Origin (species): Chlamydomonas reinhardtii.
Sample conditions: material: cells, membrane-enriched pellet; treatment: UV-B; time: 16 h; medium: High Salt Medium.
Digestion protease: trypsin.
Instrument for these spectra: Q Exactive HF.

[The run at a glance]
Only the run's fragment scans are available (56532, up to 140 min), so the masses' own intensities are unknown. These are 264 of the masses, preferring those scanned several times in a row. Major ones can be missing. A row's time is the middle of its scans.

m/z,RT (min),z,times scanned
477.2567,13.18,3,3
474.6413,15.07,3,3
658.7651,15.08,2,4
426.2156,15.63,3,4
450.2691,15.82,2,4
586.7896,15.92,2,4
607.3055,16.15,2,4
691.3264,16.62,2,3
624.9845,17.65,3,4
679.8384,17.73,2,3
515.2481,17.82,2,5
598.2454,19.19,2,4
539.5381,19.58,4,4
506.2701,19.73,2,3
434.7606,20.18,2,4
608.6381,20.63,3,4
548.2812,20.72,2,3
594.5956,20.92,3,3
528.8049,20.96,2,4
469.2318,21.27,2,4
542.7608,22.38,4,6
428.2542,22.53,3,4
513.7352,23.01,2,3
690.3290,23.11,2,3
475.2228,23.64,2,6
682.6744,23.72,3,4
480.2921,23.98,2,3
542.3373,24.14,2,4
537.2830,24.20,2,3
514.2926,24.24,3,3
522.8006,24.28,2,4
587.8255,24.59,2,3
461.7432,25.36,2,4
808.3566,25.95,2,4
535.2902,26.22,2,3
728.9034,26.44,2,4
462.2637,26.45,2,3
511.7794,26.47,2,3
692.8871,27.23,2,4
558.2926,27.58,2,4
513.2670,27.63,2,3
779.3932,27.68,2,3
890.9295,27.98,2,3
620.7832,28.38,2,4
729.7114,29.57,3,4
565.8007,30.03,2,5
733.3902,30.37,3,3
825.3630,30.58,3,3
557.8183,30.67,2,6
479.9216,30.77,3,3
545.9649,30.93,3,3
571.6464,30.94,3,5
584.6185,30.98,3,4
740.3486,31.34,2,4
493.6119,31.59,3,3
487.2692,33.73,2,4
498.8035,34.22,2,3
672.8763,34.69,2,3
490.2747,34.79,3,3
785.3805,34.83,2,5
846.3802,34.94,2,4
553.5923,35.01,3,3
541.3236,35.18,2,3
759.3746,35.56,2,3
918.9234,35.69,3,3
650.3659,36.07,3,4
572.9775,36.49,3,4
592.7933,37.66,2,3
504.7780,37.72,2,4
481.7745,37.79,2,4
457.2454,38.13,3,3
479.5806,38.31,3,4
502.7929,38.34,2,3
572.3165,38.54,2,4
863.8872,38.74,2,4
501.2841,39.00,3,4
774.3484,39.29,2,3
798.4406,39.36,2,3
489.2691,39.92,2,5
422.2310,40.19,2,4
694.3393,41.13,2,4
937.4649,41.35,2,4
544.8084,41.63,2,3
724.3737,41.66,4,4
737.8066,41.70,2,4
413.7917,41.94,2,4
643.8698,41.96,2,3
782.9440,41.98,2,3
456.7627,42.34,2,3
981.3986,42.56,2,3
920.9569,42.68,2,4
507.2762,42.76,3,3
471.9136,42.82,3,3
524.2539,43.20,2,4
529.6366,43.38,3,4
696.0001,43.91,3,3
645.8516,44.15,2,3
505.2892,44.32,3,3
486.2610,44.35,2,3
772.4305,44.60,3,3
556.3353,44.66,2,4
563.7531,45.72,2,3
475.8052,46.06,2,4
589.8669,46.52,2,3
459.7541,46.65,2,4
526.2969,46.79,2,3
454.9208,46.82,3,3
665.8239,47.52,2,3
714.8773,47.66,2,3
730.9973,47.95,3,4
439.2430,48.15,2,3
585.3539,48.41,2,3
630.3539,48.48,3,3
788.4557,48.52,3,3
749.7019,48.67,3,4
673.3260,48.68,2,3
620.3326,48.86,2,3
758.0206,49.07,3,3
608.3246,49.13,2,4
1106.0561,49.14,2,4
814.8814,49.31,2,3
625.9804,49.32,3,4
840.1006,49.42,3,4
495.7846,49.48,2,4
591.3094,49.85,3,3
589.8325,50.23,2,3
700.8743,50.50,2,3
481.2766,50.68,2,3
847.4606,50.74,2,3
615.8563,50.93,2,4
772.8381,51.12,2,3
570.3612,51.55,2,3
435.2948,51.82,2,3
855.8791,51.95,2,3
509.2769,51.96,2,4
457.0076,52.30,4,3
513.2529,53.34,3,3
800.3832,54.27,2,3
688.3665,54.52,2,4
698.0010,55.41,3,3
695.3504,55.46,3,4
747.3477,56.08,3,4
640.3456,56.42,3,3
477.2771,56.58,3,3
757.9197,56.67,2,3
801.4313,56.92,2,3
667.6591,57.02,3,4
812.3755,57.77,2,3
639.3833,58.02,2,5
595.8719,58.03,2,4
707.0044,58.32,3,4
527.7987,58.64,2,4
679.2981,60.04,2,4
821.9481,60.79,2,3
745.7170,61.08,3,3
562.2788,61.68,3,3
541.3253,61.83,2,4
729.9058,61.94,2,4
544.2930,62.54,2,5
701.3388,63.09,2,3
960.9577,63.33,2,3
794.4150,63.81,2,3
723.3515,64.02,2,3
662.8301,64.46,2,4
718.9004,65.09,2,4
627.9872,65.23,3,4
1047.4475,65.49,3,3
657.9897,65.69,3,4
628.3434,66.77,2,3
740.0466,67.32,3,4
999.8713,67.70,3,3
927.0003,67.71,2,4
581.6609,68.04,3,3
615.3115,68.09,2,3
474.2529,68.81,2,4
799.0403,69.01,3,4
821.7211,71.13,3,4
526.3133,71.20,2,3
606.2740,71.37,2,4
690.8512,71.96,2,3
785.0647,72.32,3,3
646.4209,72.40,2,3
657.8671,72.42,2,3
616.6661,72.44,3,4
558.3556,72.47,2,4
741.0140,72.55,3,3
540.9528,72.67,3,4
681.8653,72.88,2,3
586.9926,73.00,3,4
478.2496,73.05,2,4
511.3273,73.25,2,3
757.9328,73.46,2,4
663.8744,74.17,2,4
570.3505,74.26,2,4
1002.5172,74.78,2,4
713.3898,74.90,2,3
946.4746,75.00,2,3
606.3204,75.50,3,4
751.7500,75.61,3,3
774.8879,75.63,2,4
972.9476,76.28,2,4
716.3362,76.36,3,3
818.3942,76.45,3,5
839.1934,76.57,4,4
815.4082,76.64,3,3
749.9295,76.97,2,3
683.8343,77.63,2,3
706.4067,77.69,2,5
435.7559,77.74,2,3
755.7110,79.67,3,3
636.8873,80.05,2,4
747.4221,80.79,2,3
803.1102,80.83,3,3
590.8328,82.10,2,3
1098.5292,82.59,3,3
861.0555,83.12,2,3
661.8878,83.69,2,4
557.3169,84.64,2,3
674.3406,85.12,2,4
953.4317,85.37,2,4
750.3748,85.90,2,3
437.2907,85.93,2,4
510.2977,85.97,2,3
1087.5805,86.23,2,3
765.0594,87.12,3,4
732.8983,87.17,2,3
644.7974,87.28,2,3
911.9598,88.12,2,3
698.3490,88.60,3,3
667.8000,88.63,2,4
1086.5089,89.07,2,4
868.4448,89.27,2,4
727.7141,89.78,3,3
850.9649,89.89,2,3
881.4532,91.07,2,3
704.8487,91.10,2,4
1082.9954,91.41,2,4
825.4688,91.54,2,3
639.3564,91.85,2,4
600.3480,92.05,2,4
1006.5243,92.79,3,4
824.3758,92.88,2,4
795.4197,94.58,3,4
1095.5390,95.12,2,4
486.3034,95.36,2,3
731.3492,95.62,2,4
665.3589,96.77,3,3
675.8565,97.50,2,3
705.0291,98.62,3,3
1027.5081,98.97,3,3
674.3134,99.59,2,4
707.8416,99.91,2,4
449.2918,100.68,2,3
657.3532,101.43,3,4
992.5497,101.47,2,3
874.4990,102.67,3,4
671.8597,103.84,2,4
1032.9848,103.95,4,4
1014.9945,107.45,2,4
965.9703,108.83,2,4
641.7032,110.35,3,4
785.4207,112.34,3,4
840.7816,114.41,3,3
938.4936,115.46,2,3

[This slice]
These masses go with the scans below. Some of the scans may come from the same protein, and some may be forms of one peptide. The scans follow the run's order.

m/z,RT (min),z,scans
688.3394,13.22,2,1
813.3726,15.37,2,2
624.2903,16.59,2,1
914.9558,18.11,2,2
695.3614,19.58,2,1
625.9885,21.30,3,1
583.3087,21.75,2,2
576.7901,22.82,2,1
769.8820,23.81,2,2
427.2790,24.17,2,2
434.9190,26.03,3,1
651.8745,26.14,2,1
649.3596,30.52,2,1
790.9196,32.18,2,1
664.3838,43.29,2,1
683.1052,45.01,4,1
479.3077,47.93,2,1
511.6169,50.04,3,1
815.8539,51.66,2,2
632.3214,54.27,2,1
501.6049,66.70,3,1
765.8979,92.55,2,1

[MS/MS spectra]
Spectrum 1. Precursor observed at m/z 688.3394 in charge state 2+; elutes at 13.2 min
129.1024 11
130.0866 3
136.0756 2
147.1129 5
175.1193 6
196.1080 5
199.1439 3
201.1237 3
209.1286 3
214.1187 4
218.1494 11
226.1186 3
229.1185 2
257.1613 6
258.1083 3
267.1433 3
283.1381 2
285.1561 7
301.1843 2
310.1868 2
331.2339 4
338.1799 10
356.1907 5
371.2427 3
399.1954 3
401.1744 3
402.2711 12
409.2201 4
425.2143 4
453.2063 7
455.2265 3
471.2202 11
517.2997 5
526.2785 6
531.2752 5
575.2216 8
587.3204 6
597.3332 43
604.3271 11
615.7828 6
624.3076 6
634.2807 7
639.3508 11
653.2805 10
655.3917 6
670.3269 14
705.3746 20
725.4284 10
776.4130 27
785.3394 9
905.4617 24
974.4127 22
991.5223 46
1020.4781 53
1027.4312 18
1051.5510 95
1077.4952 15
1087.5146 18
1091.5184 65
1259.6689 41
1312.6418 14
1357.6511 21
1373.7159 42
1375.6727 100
Annotated peaks:
- 1375.6727: precursor
- 1091.5184: y11
- 1020.4781: y10
- 776.4130: y8
- 905.4617: y9
- 974.4127: b10
- 705.3746: y7
- 1027.4312: b11-H2O
- 402.2711: y4
- 218.1494: y2
- 471.2202: b5
- 604.3271: y6
- 129.1024: a1
- 653.2805: b7-H2O
- 338.1799: b4-H2O
- 453.2063: b5-H2O
- 285.1561: b3
- 257.1613: a3
- 517.2997: y5
- 147.1129: y1
- 356.1907: b4
- 196.1080: b2-H2O
- 331.2339: y3
- 214.1187: b2
- 258.1083: int. AAD
- 130.0866: y1-NH3
- 201.1237: y2-NH3
- 267.1433: b3-H2O
Interpretation: (fo)-KGAADEATSDALAK (0.85); else other (0.15)
Source protein: Uncharacterized protein (CHLRE_13g581600v5, A8HTX7)

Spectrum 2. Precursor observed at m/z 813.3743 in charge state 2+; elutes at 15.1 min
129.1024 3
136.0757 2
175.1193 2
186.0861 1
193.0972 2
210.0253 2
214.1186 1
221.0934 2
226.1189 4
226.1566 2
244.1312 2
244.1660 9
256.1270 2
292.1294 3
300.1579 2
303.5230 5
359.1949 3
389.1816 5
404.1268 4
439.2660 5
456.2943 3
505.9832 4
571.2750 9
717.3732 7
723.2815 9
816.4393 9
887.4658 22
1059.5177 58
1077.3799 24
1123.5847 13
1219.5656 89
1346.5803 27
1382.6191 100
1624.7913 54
Annotated peaks:
- 1382.6191: y12
- 1219.5656: y11
- 1059.5177: y10
- 887.4658: y8
- 816.4393: y7
- 717.3732: y6
- 389.1816: b3-H2O
- 439.2660: y4-NH3
- 226.1189: b2-H2O
- 404.1268: int. C(cam)GDA
- 456.2943: y4
- 175.1193: y1
- 244.1312: b2
- 136.0757: Imm-Y
Interpretation: DKYC(cam)GDAVC(cam)TPAIR (0.99)
Source protein: FAD-binding domain-containing protein (CHLRE_16g690431v5, A8JAG1)

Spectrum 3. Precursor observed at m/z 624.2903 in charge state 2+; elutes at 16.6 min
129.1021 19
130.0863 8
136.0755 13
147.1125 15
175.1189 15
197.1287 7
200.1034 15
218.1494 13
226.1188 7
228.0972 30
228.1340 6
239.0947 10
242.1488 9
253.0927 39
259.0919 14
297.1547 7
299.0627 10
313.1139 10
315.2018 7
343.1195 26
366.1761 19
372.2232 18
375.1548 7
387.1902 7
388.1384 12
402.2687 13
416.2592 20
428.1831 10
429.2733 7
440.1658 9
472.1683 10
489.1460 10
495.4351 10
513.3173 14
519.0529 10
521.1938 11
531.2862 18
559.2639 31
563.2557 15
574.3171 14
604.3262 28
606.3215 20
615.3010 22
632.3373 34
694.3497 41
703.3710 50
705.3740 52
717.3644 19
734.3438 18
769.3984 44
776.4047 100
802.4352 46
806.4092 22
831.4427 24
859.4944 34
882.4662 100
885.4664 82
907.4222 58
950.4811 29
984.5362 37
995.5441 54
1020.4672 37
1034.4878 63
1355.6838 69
Against scan 1, this peptide measures about 128.10 Da lighter. The peaks in common include that scan's y1, y2, y4, y6, y7, y8 and y10. Moved by the same mass: scan 1's b4 to 228.0972 (b3 here), b5 to 343.1195 (b4 here).
Annotated peaks:
- 776.4047: y8
- 705.3740: y7
- 1020.4672: y10
- 228.0972: b3
- 604.3262: y6
- 343.1195: b4
- 129.1021: y1-H2O
- 147.1125: y1
- 200.1034: a3
- 402.2687: y4
- 218.1494: y2
- 472.1683: b5
- 130.0863: y1-NH3
Interpretation: (fo)-GAADEATSDALAK (0.80); else other (0.20)
Source protein: Uncharacterized protein (CHLRE_13g581600v5, A8HTX7), if the peptide is right

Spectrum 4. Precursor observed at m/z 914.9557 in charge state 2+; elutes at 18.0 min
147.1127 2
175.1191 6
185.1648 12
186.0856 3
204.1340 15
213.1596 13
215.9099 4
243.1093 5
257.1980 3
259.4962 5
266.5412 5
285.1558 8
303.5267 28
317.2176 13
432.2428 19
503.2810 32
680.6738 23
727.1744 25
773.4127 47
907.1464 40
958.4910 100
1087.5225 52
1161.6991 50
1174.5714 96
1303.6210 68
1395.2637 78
Annotated peaks:
- 958.4910: y11
- 1174.5714: y13
- 1303.6210: y14
- 1087.5225: y12
- 773.4127: y8
- 503.2810: y5
- 432.2428: y4
- 204.1340: y2
- 213.1596: b2
- 317.2176: y3
- 185.1648: a2
- 285.1558: int. VGQ
- 243.1093: int. GQG
- 186.0856: int. GQ
- 147.1127: y1
Interpretation: LVGQGAESEGGAGNVADIGK (0.99)
Source protein: Armadillo-like repeats domain-containing protein (CHLRE_09g402950v5, A0A2K3DCP5)

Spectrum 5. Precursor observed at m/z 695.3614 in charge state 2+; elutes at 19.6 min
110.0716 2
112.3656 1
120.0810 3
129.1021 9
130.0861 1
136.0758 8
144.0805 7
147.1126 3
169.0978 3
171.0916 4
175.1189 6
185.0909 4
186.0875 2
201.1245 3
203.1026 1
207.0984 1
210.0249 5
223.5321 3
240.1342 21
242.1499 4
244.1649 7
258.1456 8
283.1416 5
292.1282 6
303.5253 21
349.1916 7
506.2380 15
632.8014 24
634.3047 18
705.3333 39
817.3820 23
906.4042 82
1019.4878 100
Annotated peaks:
- 1019.4878: y10
- 906.4042: y9
- 705.3333: y7
- 240.1342: b3-H2O
- 634.3047: y6
- 506.2380: y4
- 129.1021: y1-H2O
- 258.1456: b3
- 201.1245: int. TV
- 147.1126: y1
- 130.0861: y1-NH3
Interpretation: GTVLLNSAGAMNNK (0.99)
Source protein: AB hydrolase-1 domain-containing protein (CHLRE_16g664350v5, A0A2K3CTS7)

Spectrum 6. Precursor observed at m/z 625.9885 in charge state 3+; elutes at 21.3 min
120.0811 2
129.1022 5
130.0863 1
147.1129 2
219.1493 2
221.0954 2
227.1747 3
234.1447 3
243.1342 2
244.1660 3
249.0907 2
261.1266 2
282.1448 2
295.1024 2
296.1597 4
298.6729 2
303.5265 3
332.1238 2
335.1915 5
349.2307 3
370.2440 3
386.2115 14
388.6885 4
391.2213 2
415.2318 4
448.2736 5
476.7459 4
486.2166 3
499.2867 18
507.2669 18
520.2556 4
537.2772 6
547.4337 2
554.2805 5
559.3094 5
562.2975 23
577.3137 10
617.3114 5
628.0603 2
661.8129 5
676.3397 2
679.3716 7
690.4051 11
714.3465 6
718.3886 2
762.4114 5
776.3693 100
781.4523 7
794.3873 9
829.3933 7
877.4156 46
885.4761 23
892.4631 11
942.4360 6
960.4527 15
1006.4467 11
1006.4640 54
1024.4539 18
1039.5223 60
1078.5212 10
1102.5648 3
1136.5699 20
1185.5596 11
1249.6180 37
Annotated peaks:
- 499.2867: b5
- 690.4051: y6
- 892.4631: y8
- 577.3137: y5
- 1078.5212: y10
- 679.3716: b7-H2O
- 335.1915: y3
- 129.1022: y1-H2O
- 448.2736: y4
- 559.3094: y5-H2O
- 370.2440: b4
- 234.1447: y2
- 147.1129: y1
- 120.0811: b3-H2O²⁺
- 298.6729: b6²⁺
- 130.0863: y1-NH3
Interpretation: GAKLEPTTADDSLELTSK (0.90)
Source protein: Uncharacterized protein (CHLRE_13g581600v5, A8HTX7)
Probable second peptide in the scan: LLM(ox)TPGDQGFR, 2+, precursor 625.81. Ions: b2 227.1747, y4 507.2669, y7 776.3693, y8 877.4156, y9 1024.4539

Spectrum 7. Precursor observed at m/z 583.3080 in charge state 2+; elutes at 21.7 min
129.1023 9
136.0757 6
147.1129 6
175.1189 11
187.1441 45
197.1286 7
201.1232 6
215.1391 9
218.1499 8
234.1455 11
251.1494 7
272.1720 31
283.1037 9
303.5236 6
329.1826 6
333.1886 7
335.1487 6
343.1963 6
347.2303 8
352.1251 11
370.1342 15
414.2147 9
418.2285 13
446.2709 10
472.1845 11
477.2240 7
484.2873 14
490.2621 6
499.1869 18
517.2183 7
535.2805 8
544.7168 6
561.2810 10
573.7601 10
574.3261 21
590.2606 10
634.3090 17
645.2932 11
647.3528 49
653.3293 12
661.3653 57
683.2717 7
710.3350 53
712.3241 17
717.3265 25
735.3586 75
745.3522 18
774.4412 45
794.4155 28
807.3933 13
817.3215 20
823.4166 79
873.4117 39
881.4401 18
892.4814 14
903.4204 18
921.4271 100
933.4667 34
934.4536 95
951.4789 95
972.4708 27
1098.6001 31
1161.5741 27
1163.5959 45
Annotated peaks:
- 934.4536: y8-NH3
- 951.4789: y8
- 823.4166: y7
- 710.3350: y6
- 187.1441: a2
- 933.4667: y8-H2O
- 418.2285: y4
- 215.1391: b2
- 129.1023: y1-H2O
- 218.1499: y2
- 197.1286: b2-H2O
- 136.0757: Imm-Y
- 343.1963: b3
- 147.1129: y1
- 329.1826: y3-H2O
- 201.1232: y2-NH3
Interpretation: TIQLEYAEAK (0.99)
Source protein: Uncharacterized protein (CHLRE_06g275650v5, A8HVA6)
Probable second peptide in the scan: VESAHSTIM(ox)LSQLSAR, 3+, precursor 582.63. Ions: y1 175.1189, y3 333.1886, y4 446.2709, y5 574.3261, y6 661.3653, b7 712.3241, y7 774.4412

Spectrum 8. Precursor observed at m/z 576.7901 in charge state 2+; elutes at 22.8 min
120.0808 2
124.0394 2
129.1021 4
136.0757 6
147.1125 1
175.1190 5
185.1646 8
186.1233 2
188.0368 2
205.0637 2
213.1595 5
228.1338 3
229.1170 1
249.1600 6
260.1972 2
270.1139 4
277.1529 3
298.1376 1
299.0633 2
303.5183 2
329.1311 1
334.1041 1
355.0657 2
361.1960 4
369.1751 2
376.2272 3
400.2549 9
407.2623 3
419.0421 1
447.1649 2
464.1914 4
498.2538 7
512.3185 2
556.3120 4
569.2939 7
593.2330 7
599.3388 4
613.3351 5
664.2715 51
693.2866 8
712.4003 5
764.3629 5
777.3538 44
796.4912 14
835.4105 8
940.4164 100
Annotated peaks:
- 940.4164: y7
- 664.2715: y5
- 777.3538: y6
- 185.1646: a2
- 593.2330: y4
- 136.0757: Imm-Y
- 249.1600: int. LY-CO
- 213.1595: b2
- 175.1190: y1
- 464.1914: y3
- 277.1529: int. LY
- 447.1649: y3-NH3
Interpretation: VLYLAEC(cam)ER (0.99)
Source protein: Armadillo-like repeats domain-containing protein (CHLRE_09g402950v5, A0A2K3DCP5)

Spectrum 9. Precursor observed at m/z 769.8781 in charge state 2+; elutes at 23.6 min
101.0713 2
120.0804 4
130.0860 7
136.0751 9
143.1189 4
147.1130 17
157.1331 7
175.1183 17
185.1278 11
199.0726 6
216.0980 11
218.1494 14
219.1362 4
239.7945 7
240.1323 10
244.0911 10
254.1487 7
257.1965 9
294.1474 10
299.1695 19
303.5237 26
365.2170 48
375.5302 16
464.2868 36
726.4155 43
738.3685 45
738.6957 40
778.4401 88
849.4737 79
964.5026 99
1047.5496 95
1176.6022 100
Annotated peaks:
- 964.5026: y9
- 1047.5496: y10-CH4SO
- 778.4401: y7
- 849.4737: y8
- 365.2170: y3
- 464.2868: y4
- 299.1695: b3
- 147.1130: y1
- 218.1494: y2
- 216.0980: int. SQ
- 185.1278: b2
- 244.0911: int. NE
- 157.1331: a2
- 130.0860: y1-NH3
- 120.0804: Imm-F
- 101.0713: Imm-Q
Interpretation: LANEM(ox)DASQVVFAK (0.99)
Source protein: Thioredoxin f1 (TRXf1, Q84XR8)

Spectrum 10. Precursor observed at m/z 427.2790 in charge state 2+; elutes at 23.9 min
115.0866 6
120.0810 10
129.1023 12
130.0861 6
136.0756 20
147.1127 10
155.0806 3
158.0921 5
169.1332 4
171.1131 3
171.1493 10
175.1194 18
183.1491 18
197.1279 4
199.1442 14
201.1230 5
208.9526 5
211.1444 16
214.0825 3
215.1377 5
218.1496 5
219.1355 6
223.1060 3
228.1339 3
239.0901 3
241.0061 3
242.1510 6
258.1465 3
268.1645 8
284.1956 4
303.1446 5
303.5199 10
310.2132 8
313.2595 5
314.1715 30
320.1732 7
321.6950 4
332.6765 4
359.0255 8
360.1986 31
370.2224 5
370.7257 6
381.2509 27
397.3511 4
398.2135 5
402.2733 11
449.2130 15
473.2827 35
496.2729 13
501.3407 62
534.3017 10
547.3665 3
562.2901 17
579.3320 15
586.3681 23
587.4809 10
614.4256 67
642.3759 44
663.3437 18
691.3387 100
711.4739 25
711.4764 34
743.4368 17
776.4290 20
Annotated peaks:
- 614.4256: y6
- 501.3407: y5
- 711.4764: y7
- 381.2509: int. APLV
- 129.1023: y1-H2O
- 402.2733: y4
- 147.1127: y1
- 310.2132: int. PLV
- 115.0866: a2
- 130.0861: y1-NH3
- 218.1496: y2
- 201.1230: y2-NH3
- 284.1956: int. LVA
Interpretation: AAPLVALAK (0.99)
Source protein: Uncharacterized protein (CHLRE_12g484200v5, A8JHU6)

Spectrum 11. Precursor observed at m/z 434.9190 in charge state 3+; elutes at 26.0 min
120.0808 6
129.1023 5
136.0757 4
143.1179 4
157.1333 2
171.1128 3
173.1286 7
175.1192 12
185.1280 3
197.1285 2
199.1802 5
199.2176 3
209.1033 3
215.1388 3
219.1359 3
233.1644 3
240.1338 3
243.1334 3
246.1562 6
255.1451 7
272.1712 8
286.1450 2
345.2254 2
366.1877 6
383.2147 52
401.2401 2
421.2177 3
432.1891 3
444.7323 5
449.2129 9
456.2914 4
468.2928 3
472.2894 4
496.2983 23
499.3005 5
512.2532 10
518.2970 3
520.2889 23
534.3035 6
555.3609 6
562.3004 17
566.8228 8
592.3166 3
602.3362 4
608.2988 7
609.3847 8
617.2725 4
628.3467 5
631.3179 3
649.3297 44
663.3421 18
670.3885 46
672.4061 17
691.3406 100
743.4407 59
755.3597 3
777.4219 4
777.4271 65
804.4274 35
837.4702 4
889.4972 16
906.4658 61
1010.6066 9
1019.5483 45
Annotated peaks:
- 777.4271: y6
- 906.4658: y7
- 1019.5483: y8
- 649.3297: y5
- 520.2889: y4
- 175.1192: y1
- 272.1712: y2
- 566.8228: y9²⁺
- 255.1451: y2-NH3
- 120.0808: Imm-F
- 444.7323: y7-H2O²⁺
- 602.3362: y10²⁺
- 143.1179: a2
- 171.1128: b2
- 631.3179: y5-H2O
Interpretation: VALLEKETFPR (0.99)
Source protein: FAD-binding domain-containing protein (CHLRE_16g690431v5, A8JAG1)

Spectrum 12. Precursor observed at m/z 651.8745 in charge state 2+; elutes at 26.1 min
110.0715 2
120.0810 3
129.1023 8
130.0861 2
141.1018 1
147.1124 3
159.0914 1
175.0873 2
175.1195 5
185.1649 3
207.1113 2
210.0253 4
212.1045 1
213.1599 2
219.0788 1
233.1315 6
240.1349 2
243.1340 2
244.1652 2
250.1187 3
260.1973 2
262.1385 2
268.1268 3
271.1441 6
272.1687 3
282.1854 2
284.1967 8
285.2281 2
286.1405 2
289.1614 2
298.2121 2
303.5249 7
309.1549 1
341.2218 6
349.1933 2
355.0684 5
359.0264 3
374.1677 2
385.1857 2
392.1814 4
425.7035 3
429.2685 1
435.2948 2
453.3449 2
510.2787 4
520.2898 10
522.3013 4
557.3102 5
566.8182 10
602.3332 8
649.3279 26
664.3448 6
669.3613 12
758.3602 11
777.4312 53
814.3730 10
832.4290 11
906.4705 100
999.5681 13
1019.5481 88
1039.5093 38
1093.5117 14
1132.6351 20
Same neutral mass as scan 11, in a different charge state and at about the same time. The peaks in common include that scan's y2, y4, y5, y6, y7, y8, y9²⁺ and y10²⁺.
Annotated peaks:
- 906.4705: y7
- 1019.5481: y8
- 777.4312: y6
- 649.3279: y5
- 1132.6351: y9
- 566.8182: y9²⁺
- 520.2898: y4
- 602.3332: y10²⁺
- 284.1967: b3
- 175.1195: y1
- 510.2787: y8²⁺
- 272.1687: y2
- 120.0810: Imm-F
- 298.2121: int. ALL
- 243.1340: int. LE
Interpretation: VALLEKETFPR (0.99)
Source protein: FAD-binding domain-containing protein (CHLRE_16g690431v5, A8JAG1)

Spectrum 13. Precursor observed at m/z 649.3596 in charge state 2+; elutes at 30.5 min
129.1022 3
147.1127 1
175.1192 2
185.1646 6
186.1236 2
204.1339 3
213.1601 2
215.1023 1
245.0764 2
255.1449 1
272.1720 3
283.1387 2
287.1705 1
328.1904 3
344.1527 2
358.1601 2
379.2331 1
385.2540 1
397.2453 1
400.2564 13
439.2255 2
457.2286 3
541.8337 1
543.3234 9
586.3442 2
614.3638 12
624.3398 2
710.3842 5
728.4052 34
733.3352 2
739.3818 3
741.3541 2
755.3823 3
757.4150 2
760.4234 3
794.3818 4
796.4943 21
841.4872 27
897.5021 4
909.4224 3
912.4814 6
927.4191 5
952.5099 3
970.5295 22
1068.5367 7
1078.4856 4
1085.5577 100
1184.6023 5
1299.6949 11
Annotated peaks:
- 1085.5577: y10
- 728.4052: y7
- 841.4872: y8
- 970.5295: y9
- 614.3638: y6
- 543.3234: y5
- 1068.5367: y10-NH3
- 185.1646: a2
- 952.5099: y9-H2O
- 272.1720: y2
- 328.1904: b3
- 457.2286: b4
- 245.0764: int. DE
- 358.1601: int. DEL
- 213.1601: b2
- 175.1192: y1
- 255.1449: y2-NH3
- 385.2540: y3
- 215.1023: int. VD
Interpretation: LVDELNAGTIPR (0.99)
Source protein: Chloroplast triosephosphate isomerase (TIM, Q5S7Y5)

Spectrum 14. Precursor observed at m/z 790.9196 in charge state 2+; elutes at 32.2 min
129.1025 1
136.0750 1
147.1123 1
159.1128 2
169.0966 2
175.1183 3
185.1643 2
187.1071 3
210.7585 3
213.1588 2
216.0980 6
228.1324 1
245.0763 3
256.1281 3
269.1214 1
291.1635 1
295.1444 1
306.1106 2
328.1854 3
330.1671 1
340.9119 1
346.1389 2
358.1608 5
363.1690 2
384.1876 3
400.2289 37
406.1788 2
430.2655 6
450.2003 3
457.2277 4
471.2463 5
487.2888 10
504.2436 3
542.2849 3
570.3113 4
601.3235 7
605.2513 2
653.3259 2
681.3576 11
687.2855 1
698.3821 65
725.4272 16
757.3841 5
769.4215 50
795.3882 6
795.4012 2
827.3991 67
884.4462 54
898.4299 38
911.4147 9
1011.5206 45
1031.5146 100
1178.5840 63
Annotated peaks:
- 827.3991: y8
- 1011.5206: y10
- 898.4299: y9
- 400.2289: y4
- 358.1608: int. DEI
- 471.2463: int. DEIL
- 570.3113: b5
- 457.2277: b4
- 384.1876: int. APSQ
- 175.1183: y1
- 328.1854: b3
- 256.1281: int. APS
- 185.1643: a2
- 213.1588: b2
Interpretation: LVDEILAPSQDPGAR (0.99)
Source protein: AB hydrolase-1 domain-containing protein (CHLRE_16g664350v5, A0A2K3CTS7)

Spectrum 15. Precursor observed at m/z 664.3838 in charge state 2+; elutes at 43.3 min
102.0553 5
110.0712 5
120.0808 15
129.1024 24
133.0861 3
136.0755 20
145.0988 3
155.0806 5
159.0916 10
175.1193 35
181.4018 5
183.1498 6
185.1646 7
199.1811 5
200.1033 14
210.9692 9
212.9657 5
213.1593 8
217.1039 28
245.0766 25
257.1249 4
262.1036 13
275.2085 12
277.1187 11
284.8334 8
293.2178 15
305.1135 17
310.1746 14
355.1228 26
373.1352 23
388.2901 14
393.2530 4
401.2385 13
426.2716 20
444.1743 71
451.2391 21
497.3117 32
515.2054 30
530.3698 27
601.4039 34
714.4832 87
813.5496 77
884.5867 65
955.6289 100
Annotated peaks:
- 955.6289: y10
- 714.4832: y7
- 813.5496: y8
- 444.1743: b4
- 884.5867: y9
- 601.4039: y6
- 515.2054: b5
- 530.3698: y5
- 355.1228: b3-H2O
- 245.0766: b2
- 129.1024: y1-H2O
- 373.1352: b3
- 388.2901: y3
- 200.1033: int. QA
- 275.2085: y2
- 213.1593: int. VL
- 185.1646: int. VL-CO
- 102.0553: Imm-E
Interpretation: (fo)-SEQAAVLAAAIKK (0.85); else other (0.15)
Source protein: Uncharacterized protein (CHLRE_13g581600v5, A8HTX7)

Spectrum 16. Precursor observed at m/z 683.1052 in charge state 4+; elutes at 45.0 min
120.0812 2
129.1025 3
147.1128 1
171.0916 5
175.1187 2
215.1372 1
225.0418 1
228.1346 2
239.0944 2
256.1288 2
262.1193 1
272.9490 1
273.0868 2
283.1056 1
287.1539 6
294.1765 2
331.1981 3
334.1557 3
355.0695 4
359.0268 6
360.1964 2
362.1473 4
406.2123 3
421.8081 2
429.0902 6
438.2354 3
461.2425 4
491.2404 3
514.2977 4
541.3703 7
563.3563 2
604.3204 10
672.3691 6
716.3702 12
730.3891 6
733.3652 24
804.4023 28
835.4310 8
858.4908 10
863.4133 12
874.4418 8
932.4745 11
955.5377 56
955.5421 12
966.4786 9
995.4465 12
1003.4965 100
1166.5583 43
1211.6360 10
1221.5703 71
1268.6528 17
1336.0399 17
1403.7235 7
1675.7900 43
Annotated peaks:
- 1675.7900: b15
- 1268.6528: b12
- 716.3702: b13²⁺
- 955.5421: y9
- 1211.6360: b11
- 858.4908: y8
- 541.3703: y5
- 171.0916: b3-NH3²⁺
- 129.1025: y1-H2O
- 147.1128: y1
Interpretation: KQTDRPAVSIDGYEDVPTSEPALLK (0.90)
Source protein: Granulins domain-containing protein (CHLRE_05g247851v5, A8I5R9)

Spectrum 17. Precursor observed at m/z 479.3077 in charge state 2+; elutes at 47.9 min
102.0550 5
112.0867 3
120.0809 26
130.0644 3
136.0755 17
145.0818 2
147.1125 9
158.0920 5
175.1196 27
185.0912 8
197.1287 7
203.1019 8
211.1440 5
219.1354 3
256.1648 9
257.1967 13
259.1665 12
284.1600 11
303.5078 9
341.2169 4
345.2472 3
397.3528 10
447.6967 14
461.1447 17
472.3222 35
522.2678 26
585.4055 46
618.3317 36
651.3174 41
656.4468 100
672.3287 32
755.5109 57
Annotated peaks:
- 656.4468: y6
- 755.5109: y7
- 585.4055: y5
- 472.3222: y4
- 175.1196: y1
- 284.1600: b3-H2O
- 256.1648: int. ALA
- 185.0912: b2-H2O
- 203.1019: b2
- 158.0920: y1-NH3
- 112.0867: Imm-R-NH3
Interpretation: TTVALALLR (0.99)
Source protein: 3'-5' exonuclease domain-containing protein (CHLRE_16g672100v5, A0A2K3CVN6)

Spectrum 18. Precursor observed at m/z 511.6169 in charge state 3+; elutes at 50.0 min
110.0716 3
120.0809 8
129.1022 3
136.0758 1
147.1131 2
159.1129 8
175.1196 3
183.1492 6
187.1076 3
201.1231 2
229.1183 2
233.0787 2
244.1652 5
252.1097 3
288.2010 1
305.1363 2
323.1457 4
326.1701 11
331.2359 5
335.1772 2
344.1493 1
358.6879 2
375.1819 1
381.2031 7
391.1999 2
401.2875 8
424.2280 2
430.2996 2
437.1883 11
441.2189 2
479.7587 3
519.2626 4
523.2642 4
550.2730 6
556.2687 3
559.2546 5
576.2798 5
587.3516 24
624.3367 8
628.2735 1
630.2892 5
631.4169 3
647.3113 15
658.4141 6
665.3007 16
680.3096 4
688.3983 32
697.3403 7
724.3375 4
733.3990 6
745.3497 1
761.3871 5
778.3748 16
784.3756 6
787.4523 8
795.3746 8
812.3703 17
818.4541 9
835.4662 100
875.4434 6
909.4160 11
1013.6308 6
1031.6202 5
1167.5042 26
Annotated peaks:
- 647.3113: b6
- 787.4523: y7
- 120.0809: Imm-F
- 658.4141: y6
- 630.2892: b6-NH3
- 559.2546: b5-NH3
- 331.2359: y3
- 576.2798: b5
- 519.2626: b4
- 129.1022: y1-H2O
- 147.1131: y1
- 430.2996: y4
- 391.1999: b3
Interpretation: KFDQGAVEDLVALK (0.90)
Source protein: Armadillo-like repeats domain-containing protein (CHLRE_09g402950v5, A0A2K3DCP5)

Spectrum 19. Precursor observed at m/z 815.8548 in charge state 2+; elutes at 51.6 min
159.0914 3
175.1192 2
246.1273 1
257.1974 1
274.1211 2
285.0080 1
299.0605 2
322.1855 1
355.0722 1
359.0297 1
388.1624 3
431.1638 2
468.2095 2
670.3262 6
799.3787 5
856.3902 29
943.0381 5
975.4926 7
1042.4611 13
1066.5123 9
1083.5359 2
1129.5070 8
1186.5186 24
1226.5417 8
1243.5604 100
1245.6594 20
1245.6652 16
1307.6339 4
Annotated peaks:
- 1243.5604: y11
- 856.3902: y7
- 1186.5186: y10
- 1042.4611: y8
- 1129.5070: y9
- 1226.5417: y11-NH3
- 670.3262: y5
- 799.3787: y6
- 159.0914: Imm-W
- 388.1624: b3
- 175.1192: y1
- 322.1855: y2
Interpretation: NSWGGSWGEQGYFR (0.99)
Source protein: Granulins domain-containing protein (CHLRE_05g247851v5, A8I5R9)

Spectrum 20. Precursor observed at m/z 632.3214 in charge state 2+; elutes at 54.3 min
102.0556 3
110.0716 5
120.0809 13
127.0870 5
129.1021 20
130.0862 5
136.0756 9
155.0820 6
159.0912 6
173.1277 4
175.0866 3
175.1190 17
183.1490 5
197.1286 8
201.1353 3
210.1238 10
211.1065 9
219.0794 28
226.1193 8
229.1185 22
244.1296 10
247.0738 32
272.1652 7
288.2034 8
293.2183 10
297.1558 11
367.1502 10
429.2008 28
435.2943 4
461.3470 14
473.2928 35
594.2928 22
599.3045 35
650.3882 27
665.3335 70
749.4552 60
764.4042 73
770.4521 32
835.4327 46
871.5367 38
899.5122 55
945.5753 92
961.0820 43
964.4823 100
Annotated peaks:
- 964.4823: y8
- 764.4042: y6
- 665.3335: y5
- 835.4327: y7
- 599.3045: b6
- 429.2008: b4
- 594.2928: y4
- 229.1185: b2
- 175.1190: y1
- 211.1065: b2-H2O
- 136.0756: Imm-Y
- 272.1652: a3
- 102.0556: Imm-E
Interpretation: (fo)-SLAEAVAQYQR (0.90)
Source protein: Dihydrolipoamide acetyltransferase component of pyruvate dehydrogenase complex (CHLRE_04g228350v5, A0A2K3DUS0)

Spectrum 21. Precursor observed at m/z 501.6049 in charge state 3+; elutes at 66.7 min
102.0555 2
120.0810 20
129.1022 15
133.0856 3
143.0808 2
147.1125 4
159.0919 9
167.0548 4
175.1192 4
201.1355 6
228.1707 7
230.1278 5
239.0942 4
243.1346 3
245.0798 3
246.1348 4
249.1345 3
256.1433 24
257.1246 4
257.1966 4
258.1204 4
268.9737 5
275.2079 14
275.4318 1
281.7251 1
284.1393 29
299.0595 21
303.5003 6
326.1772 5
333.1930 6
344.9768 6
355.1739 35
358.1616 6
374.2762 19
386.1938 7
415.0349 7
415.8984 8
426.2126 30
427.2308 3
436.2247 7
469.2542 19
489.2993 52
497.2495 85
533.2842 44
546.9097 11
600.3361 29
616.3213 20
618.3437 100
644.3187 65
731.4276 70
Annotated peaks:
- 618.3437: y5
- 497.2495: int. PWAAA
- 731.4276: y6
- 644.3187: int. PWAAAF
- 489.2993: y4
- 355.1739: int. APW
- 426.2126: int. APWA
- 600.3361: y5-H2O
- 120.0810: Imm-F
- 374.2762: y3
- 129.1022: y1-H2O
- 275.2079: y2
- 159.0919: Imm-W
- 358.1616: int. LED
- 147.1125: y1
- 257.1966: y2-H2O
- 102.0555: Imm-E
Interpretation: GAPWAAAFLEDVKK (0.90)
Source protein: Uncharacterized protein (CHLRE_13g581600v5, A8HTX7)

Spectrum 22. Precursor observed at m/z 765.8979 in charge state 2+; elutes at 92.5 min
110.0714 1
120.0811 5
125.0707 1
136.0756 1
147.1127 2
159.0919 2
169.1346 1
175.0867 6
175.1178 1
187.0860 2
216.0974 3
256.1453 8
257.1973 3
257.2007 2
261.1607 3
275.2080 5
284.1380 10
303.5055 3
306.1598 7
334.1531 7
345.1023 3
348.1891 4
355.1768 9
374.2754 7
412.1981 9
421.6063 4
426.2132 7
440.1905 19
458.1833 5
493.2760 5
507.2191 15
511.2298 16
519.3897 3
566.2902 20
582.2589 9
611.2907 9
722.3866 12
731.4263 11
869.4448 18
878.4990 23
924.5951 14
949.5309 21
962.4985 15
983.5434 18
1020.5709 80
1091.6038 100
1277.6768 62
Against scan 21, the neutral mass is about 27.99 Da heavier. Recurring here: that scan's y1, y2, y3 and y6.
Annotated peaks:
- 1091.6038: y10
- 1020.5709: y9
- 1277.6768: y11
- 878.4990: y7
- 949.5309: y8
- 440.1905: b4
- 511.2298: b5
- 731.4263: y6
- 284.1380: int. PW
- 582.2589: b6
- 412.1981: a4
- 355.1768: int. APW
- 256.1453: int. PW-CO
- 426.2132: int. APWA
- 374.2754: y3
- 120.0811: Imm-F
- 275.2080: y2
- 261.1607: int. FL
- 257.1973: y2-H2O
- 159.0919: Imm-W
- 147.1127: y1
Interpretation: (fo)-GAPWAAAFLEDVKK (0.85); else other (0.15)
Source protein: Uncharacterized protein (CHLRE_13g581600v5, A8HTX7)

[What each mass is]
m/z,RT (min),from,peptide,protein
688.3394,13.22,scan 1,(fo)-KGAADEATSDALAK,Uncharacterized protein (A8HTX7)
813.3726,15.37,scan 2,DKYC(cam)GDAVC(cam)TPAIR,FAD-binding domain-containing protein (A8JAG1)
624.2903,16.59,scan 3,(fo)-GAADEATSDALAK (uncertain),"Uncharacterized protein (A8HTX7), if the peptide is right"
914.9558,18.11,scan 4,LVGQGAESEGGAGNVADIGK,Armadillo-like repeats domain-containing protein (A0A2K3DCP5)
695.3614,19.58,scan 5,GTVLLNSAGAMNNK,AB hydrolase-1 domain-containing protein (A0A2K3CTS7)
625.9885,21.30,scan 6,GAKLEPTTADDSLELTSK,Uncharacterized protein (A8HTX7)
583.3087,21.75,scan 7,TIQLEYAEAK,Uncharacterized protein (A8HVA6)
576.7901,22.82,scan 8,VLYLAEC(cam)ER,Armadillo-like repeats domain-containing protein (A0A2K3DCP5)
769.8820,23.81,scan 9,LANEM(ox)DASQVVFAK,TRXf1
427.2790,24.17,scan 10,AAPLVALAK,Uncharacterized protein (A8JHU6)
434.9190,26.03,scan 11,VALLEKETFPR,FAD-binding domain-containing protein (A8JAG1)
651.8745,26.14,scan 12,VALLEKETFPR,FAD-binding domain-containing protein (A8JAG1)
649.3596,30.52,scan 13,LVDELNAGTIPR,TIM
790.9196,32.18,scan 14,LVDEILAPSQDPGAR,AB hydrolase-1 domain-containing protein (A0A2K3CTS7)
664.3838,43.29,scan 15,(fo)-SEQAAVLAAAIKK,Uncharacterized protein (A8HTX7)
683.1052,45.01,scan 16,KQTDRPAVSIDGYEDVPTSEPALLK,Granulins domain-containing protein (A8I5R9)
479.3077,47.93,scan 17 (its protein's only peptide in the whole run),TTVALALLR,3'-5' exonuclease domain-containing protein (A0A2K3CVN6) (rests on one peptide)
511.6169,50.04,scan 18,KFDQGAVEDLVALK,Armadillo-like repeats domain-containing protein (A0A2K3DCP5)
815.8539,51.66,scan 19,NSWGGSWGEQGYFR,Granulins domain-containing protein (A8I5R9)
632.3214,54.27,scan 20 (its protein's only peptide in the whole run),(fo)-SLAEAVAQYQR,Dihydrolipoamide acetyltransferase component of pyruvate dehydrogenase complex (A0A2K3DUS0) (rests on one peptide)
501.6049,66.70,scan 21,GAPWAAAFLEDVKK,Uncharacterized protein (A8HTX7)
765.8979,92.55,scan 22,(fo)-GAPWAAAFLEDVKK,Uncharacterized protein (A8HTX7)

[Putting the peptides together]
- Scans 1, 6, 15, 21 and 22: 4 peptides of Uncharacterized protein (CHLRE_13g581600v5, A8HTX7). These scans cover residues 64-81, 219-232, 274-286 and 292-305 of its 325 residues. Scan 3 may belong here too.
- Scans 2, 11 and 12: 2 peptides of FAD-binding domain-containing protein (CHLRE_16g690431v5, A8JAG1). These scans cover residues 88-112 of its 494 residues.
- Scans 4, 8 and 18: 3 peptides of Armadillo-like repeats domain-containing protein (CHLRE_09g402950v5, A0A2K3DCP5). These scans cover residues 286-299 and 352-380 of its 445 residues.
- Scans 5 and 14: 2 peptides of AB hydrolase-1 domain-containing protein (CHLRE_16g664350v5, A0A2K3CTS7). These scans cover residues 193-206 and 266-280 of its 430 residues.
- Scans 16 and 19: 2 peptides of Granulins domain-containing protein (CHLRE_05g247851v5, A8I5R9). These scans cover residues 236-260 and 315-328 of its 498 residues.